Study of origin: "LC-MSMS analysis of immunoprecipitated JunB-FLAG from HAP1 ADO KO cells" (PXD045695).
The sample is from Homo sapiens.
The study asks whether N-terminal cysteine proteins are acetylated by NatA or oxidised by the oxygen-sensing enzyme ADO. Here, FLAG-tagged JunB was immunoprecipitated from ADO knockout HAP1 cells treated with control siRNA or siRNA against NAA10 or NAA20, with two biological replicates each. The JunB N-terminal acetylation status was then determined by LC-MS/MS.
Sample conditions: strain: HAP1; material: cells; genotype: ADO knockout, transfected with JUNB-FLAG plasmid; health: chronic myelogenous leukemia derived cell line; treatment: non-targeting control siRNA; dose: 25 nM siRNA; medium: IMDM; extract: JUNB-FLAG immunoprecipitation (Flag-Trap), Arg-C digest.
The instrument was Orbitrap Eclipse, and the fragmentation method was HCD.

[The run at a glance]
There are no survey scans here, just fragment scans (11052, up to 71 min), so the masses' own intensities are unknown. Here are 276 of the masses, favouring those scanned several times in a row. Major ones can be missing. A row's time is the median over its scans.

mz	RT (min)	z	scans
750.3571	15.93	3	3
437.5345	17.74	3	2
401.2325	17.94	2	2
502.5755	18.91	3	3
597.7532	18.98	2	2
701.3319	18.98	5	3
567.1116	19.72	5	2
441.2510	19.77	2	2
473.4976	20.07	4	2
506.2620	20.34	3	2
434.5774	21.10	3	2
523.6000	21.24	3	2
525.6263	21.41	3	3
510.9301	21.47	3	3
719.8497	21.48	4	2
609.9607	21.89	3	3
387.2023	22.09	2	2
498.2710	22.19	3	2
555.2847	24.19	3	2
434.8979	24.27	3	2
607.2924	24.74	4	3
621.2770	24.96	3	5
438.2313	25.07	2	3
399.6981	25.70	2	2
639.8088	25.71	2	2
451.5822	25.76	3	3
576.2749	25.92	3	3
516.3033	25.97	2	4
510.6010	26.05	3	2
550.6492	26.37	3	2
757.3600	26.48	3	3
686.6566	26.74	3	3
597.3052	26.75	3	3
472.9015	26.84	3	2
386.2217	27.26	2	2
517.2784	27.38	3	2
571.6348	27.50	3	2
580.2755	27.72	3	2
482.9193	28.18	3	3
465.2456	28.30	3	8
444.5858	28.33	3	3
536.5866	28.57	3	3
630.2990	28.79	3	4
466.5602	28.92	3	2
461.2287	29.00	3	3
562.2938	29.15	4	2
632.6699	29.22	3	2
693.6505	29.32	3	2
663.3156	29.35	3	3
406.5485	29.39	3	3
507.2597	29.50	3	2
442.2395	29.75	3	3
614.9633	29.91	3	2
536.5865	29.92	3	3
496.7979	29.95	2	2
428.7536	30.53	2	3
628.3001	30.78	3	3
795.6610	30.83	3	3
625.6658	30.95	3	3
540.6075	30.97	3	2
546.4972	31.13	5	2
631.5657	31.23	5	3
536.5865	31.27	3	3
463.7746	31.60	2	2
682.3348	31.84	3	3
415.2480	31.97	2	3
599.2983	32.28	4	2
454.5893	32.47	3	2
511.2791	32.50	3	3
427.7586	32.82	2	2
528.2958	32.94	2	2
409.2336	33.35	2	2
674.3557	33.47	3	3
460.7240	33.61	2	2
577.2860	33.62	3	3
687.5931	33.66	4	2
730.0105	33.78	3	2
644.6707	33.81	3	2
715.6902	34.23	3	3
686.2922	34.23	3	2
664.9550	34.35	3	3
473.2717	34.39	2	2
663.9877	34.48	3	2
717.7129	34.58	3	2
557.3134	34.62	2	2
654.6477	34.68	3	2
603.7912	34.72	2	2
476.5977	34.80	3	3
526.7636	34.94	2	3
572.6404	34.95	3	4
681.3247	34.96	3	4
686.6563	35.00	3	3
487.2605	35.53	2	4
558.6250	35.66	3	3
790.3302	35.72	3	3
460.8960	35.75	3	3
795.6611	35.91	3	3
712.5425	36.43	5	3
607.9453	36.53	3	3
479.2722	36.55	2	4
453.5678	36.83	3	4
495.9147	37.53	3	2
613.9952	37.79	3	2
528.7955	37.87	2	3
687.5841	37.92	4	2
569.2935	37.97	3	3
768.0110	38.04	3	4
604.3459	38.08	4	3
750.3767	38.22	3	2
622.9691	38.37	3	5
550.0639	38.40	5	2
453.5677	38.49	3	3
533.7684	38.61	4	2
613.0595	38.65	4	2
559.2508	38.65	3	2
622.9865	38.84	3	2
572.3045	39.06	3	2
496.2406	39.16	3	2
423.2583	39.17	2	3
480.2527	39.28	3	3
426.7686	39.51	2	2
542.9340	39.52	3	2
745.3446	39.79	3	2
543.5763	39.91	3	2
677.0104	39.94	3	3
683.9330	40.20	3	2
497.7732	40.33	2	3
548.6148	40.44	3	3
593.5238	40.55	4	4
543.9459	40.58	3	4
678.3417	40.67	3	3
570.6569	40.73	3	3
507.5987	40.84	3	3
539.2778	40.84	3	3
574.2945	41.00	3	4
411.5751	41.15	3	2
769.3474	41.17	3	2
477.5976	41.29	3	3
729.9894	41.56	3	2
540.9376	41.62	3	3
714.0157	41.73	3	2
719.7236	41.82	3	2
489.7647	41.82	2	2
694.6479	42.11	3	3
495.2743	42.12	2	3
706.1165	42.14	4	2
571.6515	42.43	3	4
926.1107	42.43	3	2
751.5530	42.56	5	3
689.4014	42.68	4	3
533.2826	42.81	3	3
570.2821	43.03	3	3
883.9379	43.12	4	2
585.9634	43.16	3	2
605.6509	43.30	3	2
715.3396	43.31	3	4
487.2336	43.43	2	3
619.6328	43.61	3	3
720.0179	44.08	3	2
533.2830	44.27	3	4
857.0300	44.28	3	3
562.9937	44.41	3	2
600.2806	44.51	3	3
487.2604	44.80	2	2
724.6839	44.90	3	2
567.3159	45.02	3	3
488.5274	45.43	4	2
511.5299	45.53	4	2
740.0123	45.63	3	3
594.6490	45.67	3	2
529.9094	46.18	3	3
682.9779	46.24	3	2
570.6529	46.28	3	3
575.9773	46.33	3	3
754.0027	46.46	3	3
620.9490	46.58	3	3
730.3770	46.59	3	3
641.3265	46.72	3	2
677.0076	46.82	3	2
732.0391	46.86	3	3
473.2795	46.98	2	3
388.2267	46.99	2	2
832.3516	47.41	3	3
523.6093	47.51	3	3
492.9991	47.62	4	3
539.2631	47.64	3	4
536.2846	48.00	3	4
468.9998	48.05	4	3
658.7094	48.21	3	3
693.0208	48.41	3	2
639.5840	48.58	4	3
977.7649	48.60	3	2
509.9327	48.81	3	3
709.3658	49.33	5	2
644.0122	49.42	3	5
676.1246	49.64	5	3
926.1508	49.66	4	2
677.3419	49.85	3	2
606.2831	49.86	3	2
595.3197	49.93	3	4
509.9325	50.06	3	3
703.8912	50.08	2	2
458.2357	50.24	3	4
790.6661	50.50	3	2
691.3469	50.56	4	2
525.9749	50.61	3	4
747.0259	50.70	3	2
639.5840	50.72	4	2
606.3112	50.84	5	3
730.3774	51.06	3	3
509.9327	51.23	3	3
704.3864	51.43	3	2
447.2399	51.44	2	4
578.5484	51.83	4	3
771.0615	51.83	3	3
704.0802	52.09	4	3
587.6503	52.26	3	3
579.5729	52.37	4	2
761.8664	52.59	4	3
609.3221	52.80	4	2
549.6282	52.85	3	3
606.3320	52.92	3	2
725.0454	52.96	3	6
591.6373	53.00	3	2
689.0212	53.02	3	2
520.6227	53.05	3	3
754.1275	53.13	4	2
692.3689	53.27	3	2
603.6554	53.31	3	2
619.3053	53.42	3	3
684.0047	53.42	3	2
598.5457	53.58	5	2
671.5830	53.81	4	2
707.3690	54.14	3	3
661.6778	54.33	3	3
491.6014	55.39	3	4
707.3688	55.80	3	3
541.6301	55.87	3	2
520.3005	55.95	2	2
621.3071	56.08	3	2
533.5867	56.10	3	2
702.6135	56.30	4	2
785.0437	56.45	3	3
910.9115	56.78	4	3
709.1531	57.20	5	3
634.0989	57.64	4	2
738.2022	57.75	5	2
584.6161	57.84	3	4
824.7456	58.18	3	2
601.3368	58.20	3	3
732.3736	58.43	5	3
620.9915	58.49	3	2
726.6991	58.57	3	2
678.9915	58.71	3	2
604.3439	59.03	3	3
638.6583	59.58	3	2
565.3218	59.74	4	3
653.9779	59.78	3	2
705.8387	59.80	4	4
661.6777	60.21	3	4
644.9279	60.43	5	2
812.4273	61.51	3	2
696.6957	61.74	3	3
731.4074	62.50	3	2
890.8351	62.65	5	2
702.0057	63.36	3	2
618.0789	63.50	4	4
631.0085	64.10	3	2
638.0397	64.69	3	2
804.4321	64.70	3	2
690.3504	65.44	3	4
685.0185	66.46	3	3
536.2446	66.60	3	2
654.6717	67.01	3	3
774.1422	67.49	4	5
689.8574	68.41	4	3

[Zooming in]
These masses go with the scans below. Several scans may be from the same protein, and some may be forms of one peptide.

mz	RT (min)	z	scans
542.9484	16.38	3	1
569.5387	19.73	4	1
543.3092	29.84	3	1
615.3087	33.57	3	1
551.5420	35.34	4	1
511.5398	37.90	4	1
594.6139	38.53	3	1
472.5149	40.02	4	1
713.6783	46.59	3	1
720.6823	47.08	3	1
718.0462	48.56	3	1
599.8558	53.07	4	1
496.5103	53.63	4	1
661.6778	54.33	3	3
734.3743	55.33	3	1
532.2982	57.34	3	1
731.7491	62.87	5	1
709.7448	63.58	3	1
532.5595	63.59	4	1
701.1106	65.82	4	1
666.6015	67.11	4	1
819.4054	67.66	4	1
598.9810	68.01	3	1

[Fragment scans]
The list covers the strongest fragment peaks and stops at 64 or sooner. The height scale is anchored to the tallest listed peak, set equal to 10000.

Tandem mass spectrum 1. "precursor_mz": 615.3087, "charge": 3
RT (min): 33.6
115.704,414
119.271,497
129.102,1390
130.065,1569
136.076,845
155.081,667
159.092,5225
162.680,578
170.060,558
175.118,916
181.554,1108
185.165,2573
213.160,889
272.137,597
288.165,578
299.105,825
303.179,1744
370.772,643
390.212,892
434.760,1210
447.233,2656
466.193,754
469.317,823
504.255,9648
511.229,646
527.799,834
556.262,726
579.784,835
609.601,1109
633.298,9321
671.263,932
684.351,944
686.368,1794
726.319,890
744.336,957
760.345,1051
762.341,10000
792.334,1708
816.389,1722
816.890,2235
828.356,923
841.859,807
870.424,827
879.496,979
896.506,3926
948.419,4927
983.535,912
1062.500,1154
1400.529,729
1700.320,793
Fragment ions: {"int(GP)": 155.081, "immonium W": 159.092, "y1": 175.118, "a2": 185.165, "b2": 213.160, "y3": 303.179, "y4": 390.212, "y5": 447.233, "b4": 469.317, "y6": 504.255, "y11^2": 579.784, "y7": 633.298, "b6": 686.368, "y8-H2O": 744.336, "y8": 762.341, "y15^2": 816.389, "y15^2 isotope": 816.890, "b8": 896.506, "y9": 948.419}
Possible sequences:
1. VLKQC[+57.0215]GPLWEEGGSGAR | 99%

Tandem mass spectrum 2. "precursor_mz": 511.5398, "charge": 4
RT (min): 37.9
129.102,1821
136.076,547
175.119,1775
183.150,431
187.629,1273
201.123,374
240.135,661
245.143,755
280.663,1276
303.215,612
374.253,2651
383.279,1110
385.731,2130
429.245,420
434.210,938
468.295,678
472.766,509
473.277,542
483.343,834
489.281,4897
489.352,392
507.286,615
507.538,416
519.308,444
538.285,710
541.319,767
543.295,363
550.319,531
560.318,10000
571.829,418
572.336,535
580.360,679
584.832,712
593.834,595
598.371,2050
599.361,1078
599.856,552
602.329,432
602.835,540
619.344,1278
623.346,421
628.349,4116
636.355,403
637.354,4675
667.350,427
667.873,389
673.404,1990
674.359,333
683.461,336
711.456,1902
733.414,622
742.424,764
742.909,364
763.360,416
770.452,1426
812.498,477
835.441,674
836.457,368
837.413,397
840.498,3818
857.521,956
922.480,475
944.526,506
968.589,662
Fragment ions: {"y1": 175.119, "y3^2": 187.629, "int(SL)": 201.123, "y4^2": 245.143, "y5^2": 280.663, "y2": 303.215, "y3": 374.253, "b3": 383.279, "y7^2": 385.731, "y8^2": 429.245, "int(KMSS)": 434.210, "y9^2": 472.766, "y4": 489.281, "p-NH3^4": 507.286, "p-NH3^4 isotope": 507.538, "y10^2": 538.285, "b9-H2O^2": 541.319, "y5-NH3": 543.295, "b9^2": 550.319, "y5": 560.318, "b5-H2O": 580.360, "b10-H2O^2": 584.832, "b10^2": 593.834, "b5": 598.371, "y11^2": 602.329, "y11^2 isotope": 602.835, "b11-H2O^2": 628.349, "b11^2": 637.354, "y6": 673.404, "a6": 683.461, "b6": 711.456, "b13-H2O^2": 733.414, "b13^2": 742.424, "y7": 770.452, "a7": 812.498, "b7": 840.498, "y9": 944.526, "b8": 968.589}
Possible sequences:
1. RILQSLEKMSSPLADAKR | 99%

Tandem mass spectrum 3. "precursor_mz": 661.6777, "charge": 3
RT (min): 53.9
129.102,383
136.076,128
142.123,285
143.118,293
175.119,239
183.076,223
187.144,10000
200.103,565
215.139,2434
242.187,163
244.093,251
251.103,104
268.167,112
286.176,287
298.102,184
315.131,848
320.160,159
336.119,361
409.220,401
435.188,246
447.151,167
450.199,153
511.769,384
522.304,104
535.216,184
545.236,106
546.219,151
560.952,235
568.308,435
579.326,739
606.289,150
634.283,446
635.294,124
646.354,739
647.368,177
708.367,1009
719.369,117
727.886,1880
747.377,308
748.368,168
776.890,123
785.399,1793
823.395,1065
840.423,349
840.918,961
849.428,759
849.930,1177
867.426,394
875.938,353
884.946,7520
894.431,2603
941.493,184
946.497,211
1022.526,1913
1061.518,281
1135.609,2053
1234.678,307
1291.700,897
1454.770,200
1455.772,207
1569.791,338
Fragment ions: {"immonium Y": 136.076, "y1": 175.119, "a2": 187.144, "int(AQ)": 200.103, "b2": 215.139, "int(LK)": 242.187, "int(QD)": 244.093, "b3-H2O": 268.167, "b3": 286.176, "int(AQD)": 315.131, "int(YGV)": 320.160, "int(DYG)": 336.119, "y3": 409.220, "int(DYGV)": 435.188, "y9^2": 511.769, "y4": 522.304, "y10^2": 568.308, "y5": 579.326, "y12^2": 646.354, "y6": 708.367, "y13-NH3^2": 719.369, "y13^2": 727.886, "y14-NH3^2": 776.890, "y14^2": 785.399, "y7": 823.395, "y15-H2O^2": 840.423, "y15-NH3^2": 840.918, "y15^2": 849.428, "y15^2 isotope": 849.930, "y16-H2O^2": 875.938, "y16^2": 884.946, "y8": 894.431, "y17^2": 941.493, "y9": 1022.526, "y10": 1135.609, "y11": 1234.678, "y12": 1291.700, "y13": 1454.770, "y13 isotope": 1455.772, "y14": 1569.791}
Possible sequences:
1. TIAQDYGVLKADEGISFR | 99%

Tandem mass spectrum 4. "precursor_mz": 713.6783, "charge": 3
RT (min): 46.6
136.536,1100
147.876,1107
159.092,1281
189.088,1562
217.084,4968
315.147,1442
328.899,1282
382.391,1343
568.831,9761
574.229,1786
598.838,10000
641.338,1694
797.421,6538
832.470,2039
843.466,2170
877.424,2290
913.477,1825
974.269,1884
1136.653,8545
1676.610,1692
Fragment ions: {"immonium W": 159.092, "b3": 315.147, "y10^2": 598.838, "y14^2": 797.421, "y15^2": 877.424}
Possible sequences:
1. AGWAC[+57.0215]PGQDPGPEPRLQFR | 60%
2. something unlisted | 40%

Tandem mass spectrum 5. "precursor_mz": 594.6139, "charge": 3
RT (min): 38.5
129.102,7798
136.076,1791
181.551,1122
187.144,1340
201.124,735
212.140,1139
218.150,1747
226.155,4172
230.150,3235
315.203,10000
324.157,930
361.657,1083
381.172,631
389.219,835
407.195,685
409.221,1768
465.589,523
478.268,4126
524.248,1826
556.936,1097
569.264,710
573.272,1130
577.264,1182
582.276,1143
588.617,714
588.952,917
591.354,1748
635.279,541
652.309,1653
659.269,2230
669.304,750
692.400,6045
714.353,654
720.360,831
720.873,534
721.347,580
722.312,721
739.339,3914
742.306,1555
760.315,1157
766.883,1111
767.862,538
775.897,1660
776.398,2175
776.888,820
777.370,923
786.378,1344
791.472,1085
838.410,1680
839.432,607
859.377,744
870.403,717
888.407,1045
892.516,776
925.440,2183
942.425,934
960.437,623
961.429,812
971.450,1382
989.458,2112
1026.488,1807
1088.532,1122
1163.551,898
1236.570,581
Fragment ions: {"immonium Y": 136.076, "y6-NH3^2": 361.657, "y3": 409.221, "y4": 524.248, "y10-H2O^2": 573.272, "y10^2": 582.276, "p-H2O^3": 588.617, "p-H2O^3 isotope": 588.952, "y5-NH3": 635.279, "y5": 652.309, "y12^2": 720.360, "y6-NH3": 722.312, "y6": 739.339, "y7": 838.410, "y8": 925.440, "y9": 1026.488, "y10": 1163.551}
Possible sequences:
1. NPMYIHTSVSQDFSR | 99%
Further peaks fit a co-eluting peptide: TKPPEGYDTVTLYPKA/3 at m/z 593.98, with y2 218.150, b2 230.150, y3 315.203, y4 478.268, y5 591.354, y6 692.400, y7 791.472, y8 892.516, b9 989.458, b10 1088.532

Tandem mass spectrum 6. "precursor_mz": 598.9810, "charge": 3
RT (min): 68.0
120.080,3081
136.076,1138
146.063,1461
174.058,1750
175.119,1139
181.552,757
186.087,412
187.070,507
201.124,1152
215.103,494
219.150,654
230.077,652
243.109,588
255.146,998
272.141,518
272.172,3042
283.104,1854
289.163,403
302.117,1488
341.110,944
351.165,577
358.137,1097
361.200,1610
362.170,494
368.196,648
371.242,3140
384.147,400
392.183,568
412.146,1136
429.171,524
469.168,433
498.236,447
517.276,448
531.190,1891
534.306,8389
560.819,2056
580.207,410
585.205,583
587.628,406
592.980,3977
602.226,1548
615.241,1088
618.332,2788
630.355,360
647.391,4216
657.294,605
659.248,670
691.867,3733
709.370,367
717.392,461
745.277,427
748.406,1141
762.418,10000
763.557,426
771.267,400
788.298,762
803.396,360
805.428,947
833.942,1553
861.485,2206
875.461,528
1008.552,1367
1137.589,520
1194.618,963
Fragment ions: {"immonium F": 120.080, "y1": 175.119, "b2": 186.087, "b3-NH3": 283.104, "y2": 361.200, "int(RLT)": 371.242, "y8^2": 560.819, "p-H2O^3": 592.980, "y9^2": 618.332, "y10^2": 691.867, "y11^2": 748.406, "y12^2": 805.428, "y13^2": 833.942}
Possible sequences:
1. QGNLFDFLRLTEWR | 99%

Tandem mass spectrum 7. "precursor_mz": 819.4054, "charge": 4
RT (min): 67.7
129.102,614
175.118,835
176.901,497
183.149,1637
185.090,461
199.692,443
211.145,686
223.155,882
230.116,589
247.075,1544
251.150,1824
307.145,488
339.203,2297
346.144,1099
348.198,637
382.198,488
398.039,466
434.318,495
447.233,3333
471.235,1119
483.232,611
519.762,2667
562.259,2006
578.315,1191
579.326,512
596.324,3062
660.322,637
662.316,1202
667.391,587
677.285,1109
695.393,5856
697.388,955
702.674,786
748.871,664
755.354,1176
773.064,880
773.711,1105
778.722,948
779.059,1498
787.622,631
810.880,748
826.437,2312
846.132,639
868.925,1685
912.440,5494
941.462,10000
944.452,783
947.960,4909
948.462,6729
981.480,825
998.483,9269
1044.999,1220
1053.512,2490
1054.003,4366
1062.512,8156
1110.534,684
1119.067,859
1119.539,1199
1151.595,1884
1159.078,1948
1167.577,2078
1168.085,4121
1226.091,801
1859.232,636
Fragment ions: {"y1": 175.118, "int(PL-CO)": 183.149, "int(PL)": 211.145, "a2": 223.155, "int(QT)": 230.116, "int(MD)": 247.075, "b2": 251.150, "int(PLQ)": 339.203, "int(VMD)": 346.144, "b6^2": 348.198, "b3": 382.198, "y4": 447.233, "b8^2": 471.235, "b4": 483.232, "b9^2": 519.762, "y5": 562.259, "b5-H2O": 578.315, "b5": 596.324, "y11^2": 662.316, "y6": 677.285, "b6": 695.393, "y12^2": 755.354, "y20^3": 778.722, "y20^3 isotope": 779.059, "y13-NH3^2": 810.880, "b7": 826.437, "y14^2": 868.925, "y15^2": 912.440, "b8": 941.462, "y16^2": 947.960, "y16^2 isotope": 948.462, "y17^2": 998.483, "y18-H2O^2": 1053.512, "y18-NH3^2": 1054.003, "y18^2": 1062.512, "y19-NH3^2": 1110.534, "y19^2": 1119.067, "b10": 1151.595, "y20-NH3^2": 1159.078, "y20^2": 1167.577, "y20^2 isotope": 1168.085}
Possible sequences:
1. HLMTLVMDPLQTASVQWFERTLDDSANR | 99%

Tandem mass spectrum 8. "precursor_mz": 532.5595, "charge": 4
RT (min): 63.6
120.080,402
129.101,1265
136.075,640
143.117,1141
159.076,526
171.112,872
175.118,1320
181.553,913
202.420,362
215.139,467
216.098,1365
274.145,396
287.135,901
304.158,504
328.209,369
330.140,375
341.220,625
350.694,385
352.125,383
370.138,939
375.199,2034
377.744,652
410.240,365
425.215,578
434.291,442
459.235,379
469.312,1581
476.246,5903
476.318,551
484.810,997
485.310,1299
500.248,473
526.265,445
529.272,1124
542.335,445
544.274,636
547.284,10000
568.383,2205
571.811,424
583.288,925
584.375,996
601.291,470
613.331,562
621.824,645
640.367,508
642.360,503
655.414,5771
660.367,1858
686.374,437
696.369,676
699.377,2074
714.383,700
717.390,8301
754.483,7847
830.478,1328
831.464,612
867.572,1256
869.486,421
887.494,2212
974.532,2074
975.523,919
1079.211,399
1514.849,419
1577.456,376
Fragment ions: {"int(GL-CO)": 143.117, "int(TG)": 159.076, "int(GL)": 171.112, "y1": 175.118, "int(IT)": 215.139, "int(TGG)": 216.098, "y5^2": 274.145, "y2-NH3": 287.135, "y2": 304.158, "b7^2": 328.209, "int(GLVA)": 341.220, "y3": 375.199, "b8^2": 377.744, "b9^2": 434.291, "y4": 476.246, "b10^2": 484.810, "b5": 485.310, "y5-H2O": 529.272, "y5": 547.284, "b6": 584.375, "y14-H2O^2": 621.824, "b15-H2O^2": 640.367, "y6-H2O": 642.360, "b7": 655.414, "y6": 660.367, "y7-H2O": 699.377, "y7": 717.390, "b8": 754.483, "y8": 830.478, "b9": 867.572, "y9-H2O": 869.486, "y9": 887.494, "y10": 974.532}
Possible sequences:
1. SVKGLVAVITGGASGLGLATAER | 99%

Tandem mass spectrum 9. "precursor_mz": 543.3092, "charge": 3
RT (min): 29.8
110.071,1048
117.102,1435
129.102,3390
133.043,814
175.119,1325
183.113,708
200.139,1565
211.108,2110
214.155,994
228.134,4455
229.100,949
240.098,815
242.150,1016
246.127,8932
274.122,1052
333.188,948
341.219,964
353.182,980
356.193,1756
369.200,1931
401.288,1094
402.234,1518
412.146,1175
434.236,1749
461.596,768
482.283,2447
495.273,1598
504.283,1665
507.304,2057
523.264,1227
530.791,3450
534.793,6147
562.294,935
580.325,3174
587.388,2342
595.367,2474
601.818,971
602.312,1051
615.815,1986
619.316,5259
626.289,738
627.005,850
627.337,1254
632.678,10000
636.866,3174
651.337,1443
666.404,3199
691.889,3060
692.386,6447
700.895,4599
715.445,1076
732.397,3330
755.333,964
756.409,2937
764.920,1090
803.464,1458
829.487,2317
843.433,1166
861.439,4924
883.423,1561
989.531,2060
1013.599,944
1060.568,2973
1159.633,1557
Fragment ions: {"y1": 175.119, "a2": 200.139, "b2-NH3": 211.108, "int(QL-CO)": 214.155, "b2": 228.134, "int(QL)": 242.150, "y3": 333.188, "int(QLV)": 341.219, "b3": 356.193, "y4": 434.236, "y9^2": 495.273, "y10^2": 530.791, "y5": 562.294, "y11^2": 580.325, "y6": 619.316, "y12^2": 636.866, "y13-H2O^2": 691.889, "y13-NH3^2": 692.386, "y13^2": 700.895, "y7": 732.397, "y14-NH3^2": 756.409, "y14^2": 764.920, "y8-H2O": 843.433, "y8": 861.439, "y9": 989.531, "y10": 1060.568, "y11": 1159.633}
Possible sequences:
1. VQQLVAKELGQTGTR | 99%
Further peaks fit a co-eluting peptide: C[+57.0215]LPRQDEEKPLHALLHGR/4 at m/z 543.04, with b2 274.122, y3 369.200, y4 482.283, y5 595.367, y6 666.404, y7 803.464, y9 1013.599

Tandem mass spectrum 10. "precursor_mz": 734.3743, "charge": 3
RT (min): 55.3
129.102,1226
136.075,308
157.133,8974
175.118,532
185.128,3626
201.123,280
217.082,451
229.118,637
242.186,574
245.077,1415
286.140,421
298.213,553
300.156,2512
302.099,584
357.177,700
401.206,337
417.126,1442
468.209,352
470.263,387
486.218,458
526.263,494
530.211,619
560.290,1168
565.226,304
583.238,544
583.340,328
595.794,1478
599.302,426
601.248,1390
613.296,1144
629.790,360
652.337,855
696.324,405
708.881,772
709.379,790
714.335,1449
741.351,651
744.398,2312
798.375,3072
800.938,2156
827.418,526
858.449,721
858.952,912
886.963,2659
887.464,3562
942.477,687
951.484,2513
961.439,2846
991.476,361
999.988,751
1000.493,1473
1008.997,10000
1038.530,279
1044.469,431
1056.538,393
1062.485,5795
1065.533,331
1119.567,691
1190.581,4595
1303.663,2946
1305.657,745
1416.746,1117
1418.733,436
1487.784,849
Fragment ions: {"immonium Y": 136.075, "a2": 157.133, "y1": 175.118, "b2": 185.128, "int(LD-CO)": 201.123, "int(DE-CO)": 217.082, "int(LD)": 229.118, "int(LK)": 242.186, "int(DE)": 245.077, "int(GDI)": 286.140, "int(IAL)": 298.213, "b3": 300.156, "int(DEG)": 302.099, "int(GDIA)": 357.177, "int(DEGD)": 417.126, "b5-H2O": 468.209, "b5": 486.218, "y4": 526.263, "b6-H2O": 583.238, "y10^2": 595.794, "b6": 601.248, "y5": 613.296, "y11^2": 652.337, "b7-H2O": 696.324, "y12^2": 708.881, "y12^2 isotope": 709.379, "b7": 714.335, "y6": 741.351, "y13^2": 744.398, "y7": 798.375, "y14^2": 800.938, "y15^2": 858.449, "y15^2 isotope": 858.952, "y16^2": 886.963, "y16^2 isotope": 887.464, "y17-H2O^2": 942.477, "y17^2": 951.484, "y8": 961.439, "y18-H2O^2": 999.988, "y18-NH3^2": 1000.493, "y18^2": 1008.997, "y9-H2O": 1044.469, "y19-H2O^2": 1056.538, "y9": 1062.485, "y19^2": 1065.533, "y10": 1190.581, "y11": 1303.663, "y12": 1416.746, "y13": 1487.784}
Possible sequences:
1. ALDEGDIALLKTYGQSTYSR | 99%

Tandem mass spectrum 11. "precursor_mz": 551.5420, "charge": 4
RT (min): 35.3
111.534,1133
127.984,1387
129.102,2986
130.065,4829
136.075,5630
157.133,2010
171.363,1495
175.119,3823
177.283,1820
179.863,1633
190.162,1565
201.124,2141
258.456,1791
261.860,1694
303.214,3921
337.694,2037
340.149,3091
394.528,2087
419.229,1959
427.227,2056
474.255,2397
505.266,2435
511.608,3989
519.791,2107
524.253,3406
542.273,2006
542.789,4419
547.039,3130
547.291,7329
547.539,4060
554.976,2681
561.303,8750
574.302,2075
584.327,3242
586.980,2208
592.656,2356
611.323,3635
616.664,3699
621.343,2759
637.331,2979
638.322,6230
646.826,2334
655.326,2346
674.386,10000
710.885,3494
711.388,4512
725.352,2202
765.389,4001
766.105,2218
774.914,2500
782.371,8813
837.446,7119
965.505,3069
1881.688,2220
Fragment ions: {"immonium Y": 136.075, "y1": 175.119, "y2": 303.214, "y5^2": 337.694, "b3-NH3": 340.149, "y6^2": 419.229, "int(ANLQ)": 427.227, "y11^3": 474.255, "b5-H2O": 524.253, "p-H2O^4": 547.039, "p-NH3^4": 547.291, "p-NH3^4 isotope": 547.539, "y4": 561.303, "y9-NH3^2": 574.302, "y14^3": 592.656, "b11-NH3^2": 611.323, "b6-H2O": 637.331, "b6-NH3": 638.322, "y10^2": 646.826, "y5": 674.386, "y11^2": 710.885, "y11^2 isotope": 711.388, "b13^2": 765.389, "y12^2": 774.914, "y6": 837.446, "y7": 965.505}
Possible sequences:
1. QDLANLQKQQAQYLEEKR | 99%

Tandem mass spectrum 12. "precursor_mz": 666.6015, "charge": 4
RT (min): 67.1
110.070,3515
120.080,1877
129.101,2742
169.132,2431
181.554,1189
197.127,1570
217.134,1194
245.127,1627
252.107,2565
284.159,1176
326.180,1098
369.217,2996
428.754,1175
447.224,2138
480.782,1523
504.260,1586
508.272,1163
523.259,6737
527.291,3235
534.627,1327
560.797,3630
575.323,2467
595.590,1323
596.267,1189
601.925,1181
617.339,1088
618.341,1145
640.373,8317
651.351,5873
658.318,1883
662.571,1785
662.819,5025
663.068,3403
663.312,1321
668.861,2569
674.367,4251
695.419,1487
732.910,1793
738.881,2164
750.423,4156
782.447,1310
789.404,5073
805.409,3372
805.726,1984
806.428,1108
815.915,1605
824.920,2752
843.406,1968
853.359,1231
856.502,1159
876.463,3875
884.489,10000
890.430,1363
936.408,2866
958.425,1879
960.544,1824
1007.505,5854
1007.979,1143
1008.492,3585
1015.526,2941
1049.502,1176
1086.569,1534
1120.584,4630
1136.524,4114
Fragment ions: {"immonium F": 120.080, "y2-NH3": 245.127, "b6^2": 369.217, "y5": 447.224, "y10^2": 504.260, "b8^2": 508.272, "b4": 527.291, "y11^2": 560.797, "y6": 575.323, "y12^2": 617.339, "b5": 640.373, "y13^2": 674.367, "y14^2": 738.881, "y15^2": 789.404, "y16-H2O^2": 815.915, "y16^2": 824.920, "a7": 856.502, "y9": 876.463, "b7": 884.489, "y17^2": 890.430, "y10": 1007.505, "b8": 1015.526, "b9": 1086.569, "y11": 1120.584}
Possible sequences:
1. IRQELPFMATENIIMAMVKAGGSR | 99%

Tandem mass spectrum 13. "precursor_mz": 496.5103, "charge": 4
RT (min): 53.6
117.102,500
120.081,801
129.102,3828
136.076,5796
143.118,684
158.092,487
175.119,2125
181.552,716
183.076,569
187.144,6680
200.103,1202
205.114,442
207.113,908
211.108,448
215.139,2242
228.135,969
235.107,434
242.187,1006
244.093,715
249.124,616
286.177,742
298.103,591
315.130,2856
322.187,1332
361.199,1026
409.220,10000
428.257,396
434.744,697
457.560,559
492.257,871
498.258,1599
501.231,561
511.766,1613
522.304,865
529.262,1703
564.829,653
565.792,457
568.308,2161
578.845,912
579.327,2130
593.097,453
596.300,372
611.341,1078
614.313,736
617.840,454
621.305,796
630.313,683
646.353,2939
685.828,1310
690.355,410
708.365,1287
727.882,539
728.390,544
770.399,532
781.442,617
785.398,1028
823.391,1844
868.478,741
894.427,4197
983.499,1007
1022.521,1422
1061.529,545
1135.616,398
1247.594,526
The same neutral mass as scan 3, at another charge and at about the same time. Shared peaks include scan 3's y8, y9, y9^2, y10, y10^2, y12^2, y13^2 and y14^2.
Fragment ions: {"immonium F": 120.081, "immonium Y": 136.076, "y1-NH3": 158.092, "y1": 175.119, "a2": 187.144, "int(AQ)": 200.103, "y3^2": 205.114, "int(SF-CO)": 207.113, "b2": 215.139, "int(SF)": 235.107, "int(LK)": 242.187, "int(QD)": 244.093, "b3": 286.177, "int(AQD)": 315.130, "y2": 322.187, "y3": 409.220, "p-NH3^4": 492.257, "y9^2": 511.766, "y4": 522.304, "b5": 529.262, "y10^2": 568.308, "y5": 579.327, "y11^2": 617.840, "y12^2": 646.353, "y6-H2O": 690.355, "y6": 708.365, "y13^2": 727.882, "y13^2 isotope": 728.390, "y14^2": 785.398, "y7": 823.391, "y8": 894.427, "y9": 1022.521, "y10": 1135.616}
Possible sequences:
1. TIAQDYGVLKADEGISFR | 99%
Further peaks fit a co-eluting peptide: VQEFDSGLLHWR/3 at m/z 496.25, with b2 228.135, y2 361.199, y3 498.258, y4 611.341, y6 781.442, y7 868.478, y8 983.499

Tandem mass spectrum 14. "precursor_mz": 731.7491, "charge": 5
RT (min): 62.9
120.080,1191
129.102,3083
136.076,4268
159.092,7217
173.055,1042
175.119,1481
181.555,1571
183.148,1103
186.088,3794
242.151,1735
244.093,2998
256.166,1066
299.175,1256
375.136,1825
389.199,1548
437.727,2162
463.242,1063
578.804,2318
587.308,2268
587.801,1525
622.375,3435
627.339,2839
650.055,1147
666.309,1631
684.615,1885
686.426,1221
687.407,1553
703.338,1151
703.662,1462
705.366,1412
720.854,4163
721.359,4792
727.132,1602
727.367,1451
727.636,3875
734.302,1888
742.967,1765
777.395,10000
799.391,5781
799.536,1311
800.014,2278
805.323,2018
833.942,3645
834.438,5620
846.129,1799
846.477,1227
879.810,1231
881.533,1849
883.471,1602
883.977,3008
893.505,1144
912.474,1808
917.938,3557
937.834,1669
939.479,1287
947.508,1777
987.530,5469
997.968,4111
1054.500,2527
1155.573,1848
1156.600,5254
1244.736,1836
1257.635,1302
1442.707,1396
Fragment ions: {"immonium F": 120.080, "immonium W": 159.092, "int(GD)": 173.055, "y1": 175.119, "int(LQ)": 242.151, "int(DQ)": 244.093, "int(MDQ)": 375.136, "b7^2": 389.199, "b8^2": 437.727, "y10^2": 578.804, "b10^2": 587.308, "y5": 627.339, "y18^3": 703.338, "b7": 777.395, "y7": 799.391, "y8": 912.474, "y16^2": 917.938, "b9": 987.530, "y17^2": 997.968, "y18^2": 1054.500, "y10": 1156.600, "y11": 1257.635}
Possible sequences:
1. TPLQHEAPLWMDQLC[+57.0215]TGC[+57.0215]MKTPFLGDMAHIR | 90%

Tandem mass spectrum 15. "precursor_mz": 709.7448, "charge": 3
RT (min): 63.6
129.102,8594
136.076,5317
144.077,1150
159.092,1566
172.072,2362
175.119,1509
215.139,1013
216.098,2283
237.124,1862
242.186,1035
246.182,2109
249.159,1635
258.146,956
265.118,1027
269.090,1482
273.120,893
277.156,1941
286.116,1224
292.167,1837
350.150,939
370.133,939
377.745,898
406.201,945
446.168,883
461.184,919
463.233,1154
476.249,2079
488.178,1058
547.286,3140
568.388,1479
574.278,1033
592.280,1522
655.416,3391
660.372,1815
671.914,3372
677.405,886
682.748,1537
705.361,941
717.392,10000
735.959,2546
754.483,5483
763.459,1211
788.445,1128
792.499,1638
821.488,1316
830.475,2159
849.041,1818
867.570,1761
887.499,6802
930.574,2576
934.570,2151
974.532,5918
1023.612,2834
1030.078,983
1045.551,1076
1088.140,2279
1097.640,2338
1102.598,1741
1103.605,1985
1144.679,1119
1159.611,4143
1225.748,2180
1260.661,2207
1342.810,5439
The same neutral mass as scan 8, at another charge and at about the same time. Shared peaks include that scan's y1, y4, y5, y6, y7, y8, y9 and y10.
Fragment ions: {"y1": 175.119, "int(TGG)": 216.098, "int(SGL)": 258.146, "int(GGAS)": 273.120, "b8^2": 377.745, "y4": 476.249, "y5": 547.286, "b7": 655.416, "y6": 660.372, "y7": 717.392, "b8": 754.483, "y8": 830.475, "b9": 867.570, "y9": 887.499, "y10": 974.532, "y12": 1102.598, "y12 isotope": 1103.605, "y13": 1159.611, "y14": 1260.661}
Possible sequences:
1. SVKGLVAVITGGASGLGLATAER | 99%

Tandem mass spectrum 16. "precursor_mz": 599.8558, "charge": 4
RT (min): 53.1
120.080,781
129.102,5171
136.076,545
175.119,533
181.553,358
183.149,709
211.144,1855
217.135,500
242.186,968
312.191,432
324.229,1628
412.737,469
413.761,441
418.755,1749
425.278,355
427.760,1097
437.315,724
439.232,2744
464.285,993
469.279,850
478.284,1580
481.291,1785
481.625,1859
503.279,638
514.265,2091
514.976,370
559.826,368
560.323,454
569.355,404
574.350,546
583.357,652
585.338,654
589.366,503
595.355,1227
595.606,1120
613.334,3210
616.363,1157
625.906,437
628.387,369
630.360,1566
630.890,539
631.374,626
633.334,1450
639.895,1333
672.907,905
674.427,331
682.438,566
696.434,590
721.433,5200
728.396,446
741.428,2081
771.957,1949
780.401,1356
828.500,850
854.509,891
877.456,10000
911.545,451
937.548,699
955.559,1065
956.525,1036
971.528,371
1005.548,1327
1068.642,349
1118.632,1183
Fragment ions: {"immonium F": 120.080, "y1": 175.119, "int(PL-CO)": 183.149, "int(PL)": 211.144, "int(KL)": 242.186, "int(LTP)": 312.191, "int(PLI)": 324.229, "b7-H2O^2": 418.755, "int(LTPL)": 425.278, "b7^2": 427.760, "int(PLIL)": 437.315, "y8^2": 439.232, "b8-H2O^2": 469.279, "b8^2": 478.284, "y13^3": 481.291, "y13^3 isotope": 481.625, "y9^2": 503.279, "b4": 514.265, "y14^3": 514.976, "y10^2": 559.826, "y10^2 isotope": 560.323, "b10-H2O^2": 574.350, "b10^2": 583.357, "a5": 585.338, "p-NH3^4": 595.606, "b5": 613.334, "y11^2": 616.363, "y17^3": 628.387, "b11-H2O^2": 630.890, "y6": 633.334, "b11^2": 639.895, "y12^2": 672.907, "b12^2": 696.434, "y13^2": 721.433, "b6": 741.428, "y14^2": 771.957, "y7": 780.401, "y15^2": 828.500, "b7": 854.509, "y8": 877.456, "b8-H2O": 937.548, "b8": 955.559, "y9": 1005.548, "y10": 1118.632}
Possible sequences:
1. REVEVKLTPLILKPFGNSISR | 99%

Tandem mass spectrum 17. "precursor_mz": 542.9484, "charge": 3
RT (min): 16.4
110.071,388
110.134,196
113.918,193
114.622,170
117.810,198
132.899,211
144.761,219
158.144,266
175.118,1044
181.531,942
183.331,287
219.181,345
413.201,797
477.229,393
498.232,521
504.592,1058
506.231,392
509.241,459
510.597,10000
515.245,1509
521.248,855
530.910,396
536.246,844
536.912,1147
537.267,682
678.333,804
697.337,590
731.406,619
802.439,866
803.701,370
Fragment ions: {"immonium H": 110.071, "y1": 175.118, "b8^2": 413.201, "b10^2": 506.231, "p-NH3^3": 537.267, "b7": 697.337, "y6": 731.406, "y7": 802.439}
Possible sequences:
1. RSASASHQADIKEAR | 90%

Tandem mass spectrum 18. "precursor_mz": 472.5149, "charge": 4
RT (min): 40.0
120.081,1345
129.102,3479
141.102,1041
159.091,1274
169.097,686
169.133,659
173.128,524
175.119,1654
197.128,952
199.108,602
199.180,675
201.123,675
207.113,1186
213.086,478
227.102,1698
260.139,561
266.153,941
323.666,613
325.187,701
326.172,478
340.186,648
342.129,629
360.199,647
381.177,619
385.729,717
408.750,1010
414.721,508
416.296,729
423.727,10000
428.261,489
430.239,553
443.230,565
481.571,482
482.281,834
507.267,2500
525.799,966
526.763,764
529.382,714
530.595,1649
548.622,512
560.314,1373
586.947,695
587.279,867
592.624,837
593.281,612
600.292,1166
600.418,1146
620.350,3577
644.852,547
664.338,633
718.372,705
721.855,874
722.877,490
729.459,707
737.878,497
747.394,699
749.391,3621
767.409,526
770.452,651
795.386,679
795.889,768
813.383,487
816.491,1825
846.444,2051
Compared with scan 2, this peptide measures about 156.10 Da lighter. Recurring here: that scan's y1, y5, y7 and y7^2.
Fragment ions: {"y1": 175.119, "a2": 199.180, "y7^2": 385.729, "b9-NH3^2": 507.267, "y5": 560.314, "y7": 770.452}
Possible sequences:
1. ILQSLEKMSSPLADAKR | 60%
2. something unlisted | 40%
Further peaks fit a co-eluting peptide: VPELFANR/2 at m/z 473.26, with b2 197.128, b3 326.172, y3 360.199, y5 620.350, y6 749.391, y7 846.444

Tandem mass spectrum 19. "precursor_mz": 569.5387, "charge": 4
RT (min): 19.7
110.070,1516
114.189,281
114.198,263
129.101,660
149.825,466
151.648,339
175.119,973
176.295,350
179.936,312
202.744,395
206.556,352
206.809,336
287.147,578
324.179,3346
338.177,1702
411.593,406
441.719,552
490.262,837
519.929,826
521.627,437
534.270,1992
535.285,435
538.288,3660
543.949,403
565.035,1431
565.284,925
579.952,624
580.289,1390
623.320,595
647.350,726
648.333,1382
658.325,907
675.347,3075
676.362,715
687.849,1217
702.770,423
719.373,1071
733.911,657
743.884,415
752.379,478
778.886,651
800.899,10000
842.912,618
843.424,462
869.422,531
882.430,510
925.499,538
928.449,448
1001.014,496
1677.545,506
Fragment ions: {"immonium H": 110.070, "y1": 175.119, "b2-NH3": 287.147, "b5^2": 338.177, "y4": 490.262, "y15^3": 534.270, "b4": 538.288, "p-H2O^4": 565.035, "p-NH3^4": 565.284, "y16^3": 579.952, "y12^2": 623.320, "a5": 647.350, "y6": 648.333, "b5-NH3": 658.325, "b5": 675.347, "y13^2": 687.849, "y7": 719.373, "y14^2": 752.379, "b13^2": 778.886, "y15^2": 800.899, "b15^2": 842.912, "y16^2": 869.422, "b17-NH3^2": 928.449}
Possible sequences:
1. FRPHHPEERPTTAAGTSLDR | 99%

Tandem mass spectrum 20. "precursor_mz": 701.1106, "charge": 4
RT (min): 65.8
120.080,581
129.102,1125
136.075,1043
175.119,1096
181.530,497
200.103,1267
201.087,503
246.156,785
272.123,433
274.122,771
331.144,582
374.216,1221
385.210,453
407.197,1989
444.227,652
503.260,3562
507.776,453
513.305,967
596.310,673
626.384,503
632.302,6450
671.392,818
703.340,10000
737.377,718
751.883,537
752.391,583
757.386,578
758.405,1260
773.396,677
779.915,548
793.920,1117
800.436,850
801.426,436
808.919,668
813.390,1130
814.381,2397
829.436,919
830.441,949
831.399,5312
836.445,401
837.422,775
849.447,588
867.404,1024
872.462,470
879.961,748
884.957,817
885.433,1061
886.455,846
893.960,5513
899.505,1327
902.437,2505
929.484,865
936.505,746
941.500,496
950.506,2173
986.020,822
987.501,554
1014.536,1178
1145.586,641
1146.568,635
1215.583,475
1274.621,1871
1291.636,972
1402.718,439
Fragment ions: {"y1": 175.119, "int(AQ)": 200.103, "int(AE)": 201.087, "y2": 246.156, "int(AAE)": 272.123, "b2": 274.122, "b3": 331.144, "y3": 374.216, "int(IAAE)": 385.210, "y7-H2O^2": 407.197, "b4": 444.227, "y4": 503.260, "b9^2": 507.776, "b16^3": 596.310, "y5": 632.302, "b6": 671.392, "y6": 703.340, "b13^2": 758.405, "b14^2": 793.920, "b7": 800.436, "y7-H2O": 813.390, "y7-NH3": 814.381, "b15^2": 829.436, "y7": 831.399, "b16-H2O^2": 884.957, "b16^2": 893.960, "b8": 899.505, "y8": 902.437, "b17-H2O^2": 941.500, "b17^2": 950.506, "b18^2": 986.020, "b9": 1014.536, "b10": 1145.586, "y11": 1215.583, "b11": 1274.621, "b12": 1402.718}
Possible sequences:
1. LC[+57.0215]GLKVEVDMEKIAAEIAQAEEQAR | 99%

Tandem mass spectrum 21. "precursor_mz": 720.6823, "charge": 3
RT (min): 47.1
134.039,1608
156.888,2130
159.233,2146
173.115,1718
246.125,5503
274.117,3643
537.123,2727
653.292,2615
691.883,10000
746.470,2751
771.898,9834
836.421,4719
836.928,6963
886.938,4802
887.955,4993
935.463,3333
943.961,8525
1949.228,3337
Fragment ions: {"a2": 246.125, "b2": 274.117, "y12^2": 691.883, "y13^2": 771.898, "y14^2": 836.421, "y14^2 isotope": 836.928, "y15^2": 886.938, "y16-NH3^2": 935.463, "y16^2": 943.961}
Possible sequences:
1. SWNTEC[+57.0215]PSFPGERPLQVR | 90%

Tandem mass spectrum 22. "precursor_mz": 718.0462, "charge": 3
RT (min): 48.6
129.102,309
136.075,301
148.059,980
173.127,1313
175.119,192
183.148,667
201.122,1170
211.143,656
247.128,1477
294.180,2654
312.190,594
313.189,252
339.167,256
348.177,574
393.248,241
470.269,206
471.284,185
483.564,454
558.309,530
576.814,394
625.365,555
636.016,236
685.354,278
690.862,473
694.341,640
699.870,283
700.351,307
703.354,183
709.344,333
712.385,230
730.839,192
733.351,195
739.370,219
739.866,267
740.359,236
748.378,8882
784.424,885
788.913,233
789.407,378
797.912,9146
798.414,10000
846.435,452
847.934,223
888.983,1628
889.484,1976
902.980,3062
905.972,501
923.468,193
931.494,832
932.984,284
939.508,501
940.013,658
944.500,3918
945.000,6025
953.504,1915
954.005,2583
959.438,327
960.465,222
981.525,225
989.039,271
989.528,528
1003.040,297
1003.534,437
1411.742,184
Fragment ions: {"y1": 148.059, "int(TV-CO)": 173.127, "int(PI-CO)": 183.148, "int(TV)": 201.122, "int(PI)": 211.143, "y2": 247.128, "int(PIT-H2O)": 294.180, "int(PIT)": 312.190, "y3": 348.177, "y5": 558.309, "b10^2": 576.814, "b6": 685.354, "b12^2": 690.862, "b13-H2O^2": 739.370, "b13-NH3^2": 739.866, "b13^2": 748.378, "b7": 784.424, "b14-H2O^2": 788.913, "b14-NH3^2": 789.407, "b14^2": 797.912, "b14^2 isotope": 798.414, "b15^2": 846.435, "b16^2": 902.980, "b17-H2O^2": 944.500, "b17-NH3^2": 945.000, "b17^2": 953.504, "b17^2 isotope": 954.005, "b18^2": 1003.040, "b18^2 isotope": 1003.534}
Possible sequences:
1. RELQSAVPRDVEDVPITVE | 99%

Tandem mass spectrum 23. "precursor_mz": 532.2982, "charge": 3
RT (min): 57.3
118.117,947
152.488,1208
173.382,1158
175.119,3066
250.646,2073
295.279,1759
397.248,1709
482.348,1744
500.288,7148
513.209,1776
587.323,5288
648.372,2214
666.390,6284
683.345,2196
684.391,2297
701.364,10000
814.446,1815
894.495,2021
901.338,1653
Fragment ions: {"y1": 175.119, "y4^2": 250.646, "int(PSIV)": 397.248, "y4": 500.288, "y5": 587.323, "b7-H2O": 666.390, "y6-H2O": 683.345, "b7": 684.391, "y6": 701.364, "y7": 814.446}
Possible sequences:
1. IPSIVSSPLNSPLDR | 90%

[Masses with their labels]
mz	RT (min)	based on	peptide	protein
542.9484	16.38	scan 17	RSASASHQADIKEAR	LBR
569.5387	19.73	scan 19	FRPHHPEERPTTAAGTSLDR	GPC4
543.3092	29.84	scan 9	VQQLVAKELGQTGTR	AUP1
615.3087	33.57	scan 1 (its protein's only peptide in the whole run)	VLKQC[+57.0215]GPLWEEGGSGAR	OTUD3 (rests on one peptide)
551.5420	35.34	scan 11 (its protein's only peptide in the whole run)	QDLANLQKQQAQYLEEKR	AKAP13 (rests on one peptide)
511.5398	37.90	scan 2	RILQSLEKMSSPLADAKR	NUP153
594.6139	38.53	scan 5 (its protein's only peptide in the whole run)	NPMYIHTSVSQDFSR	SCML2 (rests on one peptide)
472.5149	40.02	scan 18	ILQSLEKMSSPLADAKR (uncertain)	NUP153, if the peptide is right
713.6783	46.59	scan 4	AGWAC[+57.0215]PGQDPGPEPRLQFR (uncertain)	ACTR5, if the peptide is right
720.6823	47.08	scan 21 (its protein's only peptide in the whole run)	SWNTEC[+57.0215]PSFPGERPLQVR	SPIDR (rests on one peptide)
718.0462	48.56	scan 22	RELQSAVPRDVEDVPITVE	BYSL
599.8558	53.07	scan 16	REVEVKLTPLILKPFGNSISR	LBR
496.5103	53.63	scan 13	TIAQDYGVLKADEGISFR	PRDX1
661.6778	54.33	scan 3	TIAQDYGVLKADEGISFR	PRDX1
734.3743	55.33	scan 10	ALDEGDIALLKTYGQSTYSR	PSMC2
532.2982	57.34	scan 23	IPSIVSSPLNSPLDR	NUP153
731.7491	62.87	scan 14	TPLQHEAPLWMDQLC[+57.0215]TGC[+57.0215]MKTPFLGDMAHIR	NT5DC2
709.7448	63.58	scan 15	SVKGLVAVITGGASGLGLATAER	HSD17B10
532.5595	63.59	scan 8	SVKGLVAVITGGASGLGLATAER	HSD17B10
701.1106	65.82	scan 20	LC[+57.0215]GLKVEVDMEKIAAEIAQAEEQAR	SMARCE1
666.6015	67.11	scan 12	IRQELPFMATENIIMAMVKAGGSR	ADSL
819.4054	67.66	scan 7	HLMTLVMDPLQTASVQWFERTLDDSANR	ADSL
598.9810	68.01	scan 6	QGNLFDFLRLTEWR	NT5DC2

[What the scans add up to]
- Scans 2 and 23: 2 peptides of Nuclear pore complex protein Nup153 (NUP153, P49790). These scans cover residues 310-342 of its 1475 residues. Scan 18 may belong here too.
- Scans 6 and 14: 2 peptides of 5'-nucleotidase domain-containing protein 2 (NT5DC2, Q9H857). These scans cover residues 336-349 and 490-520 of its 520 residues.
- Scans 7 and 12: 2 peptides of Adenylosuccinate lyase (ADSL, P30566). These scans cover residues 310-337 and 373-396 of its 484 residues.
- Scans 16 and 17: 2 peptides of Delta(14)-sterol reductase LBR (LBR, Q14739). These scans cover residues 96-131 of its 615 residues.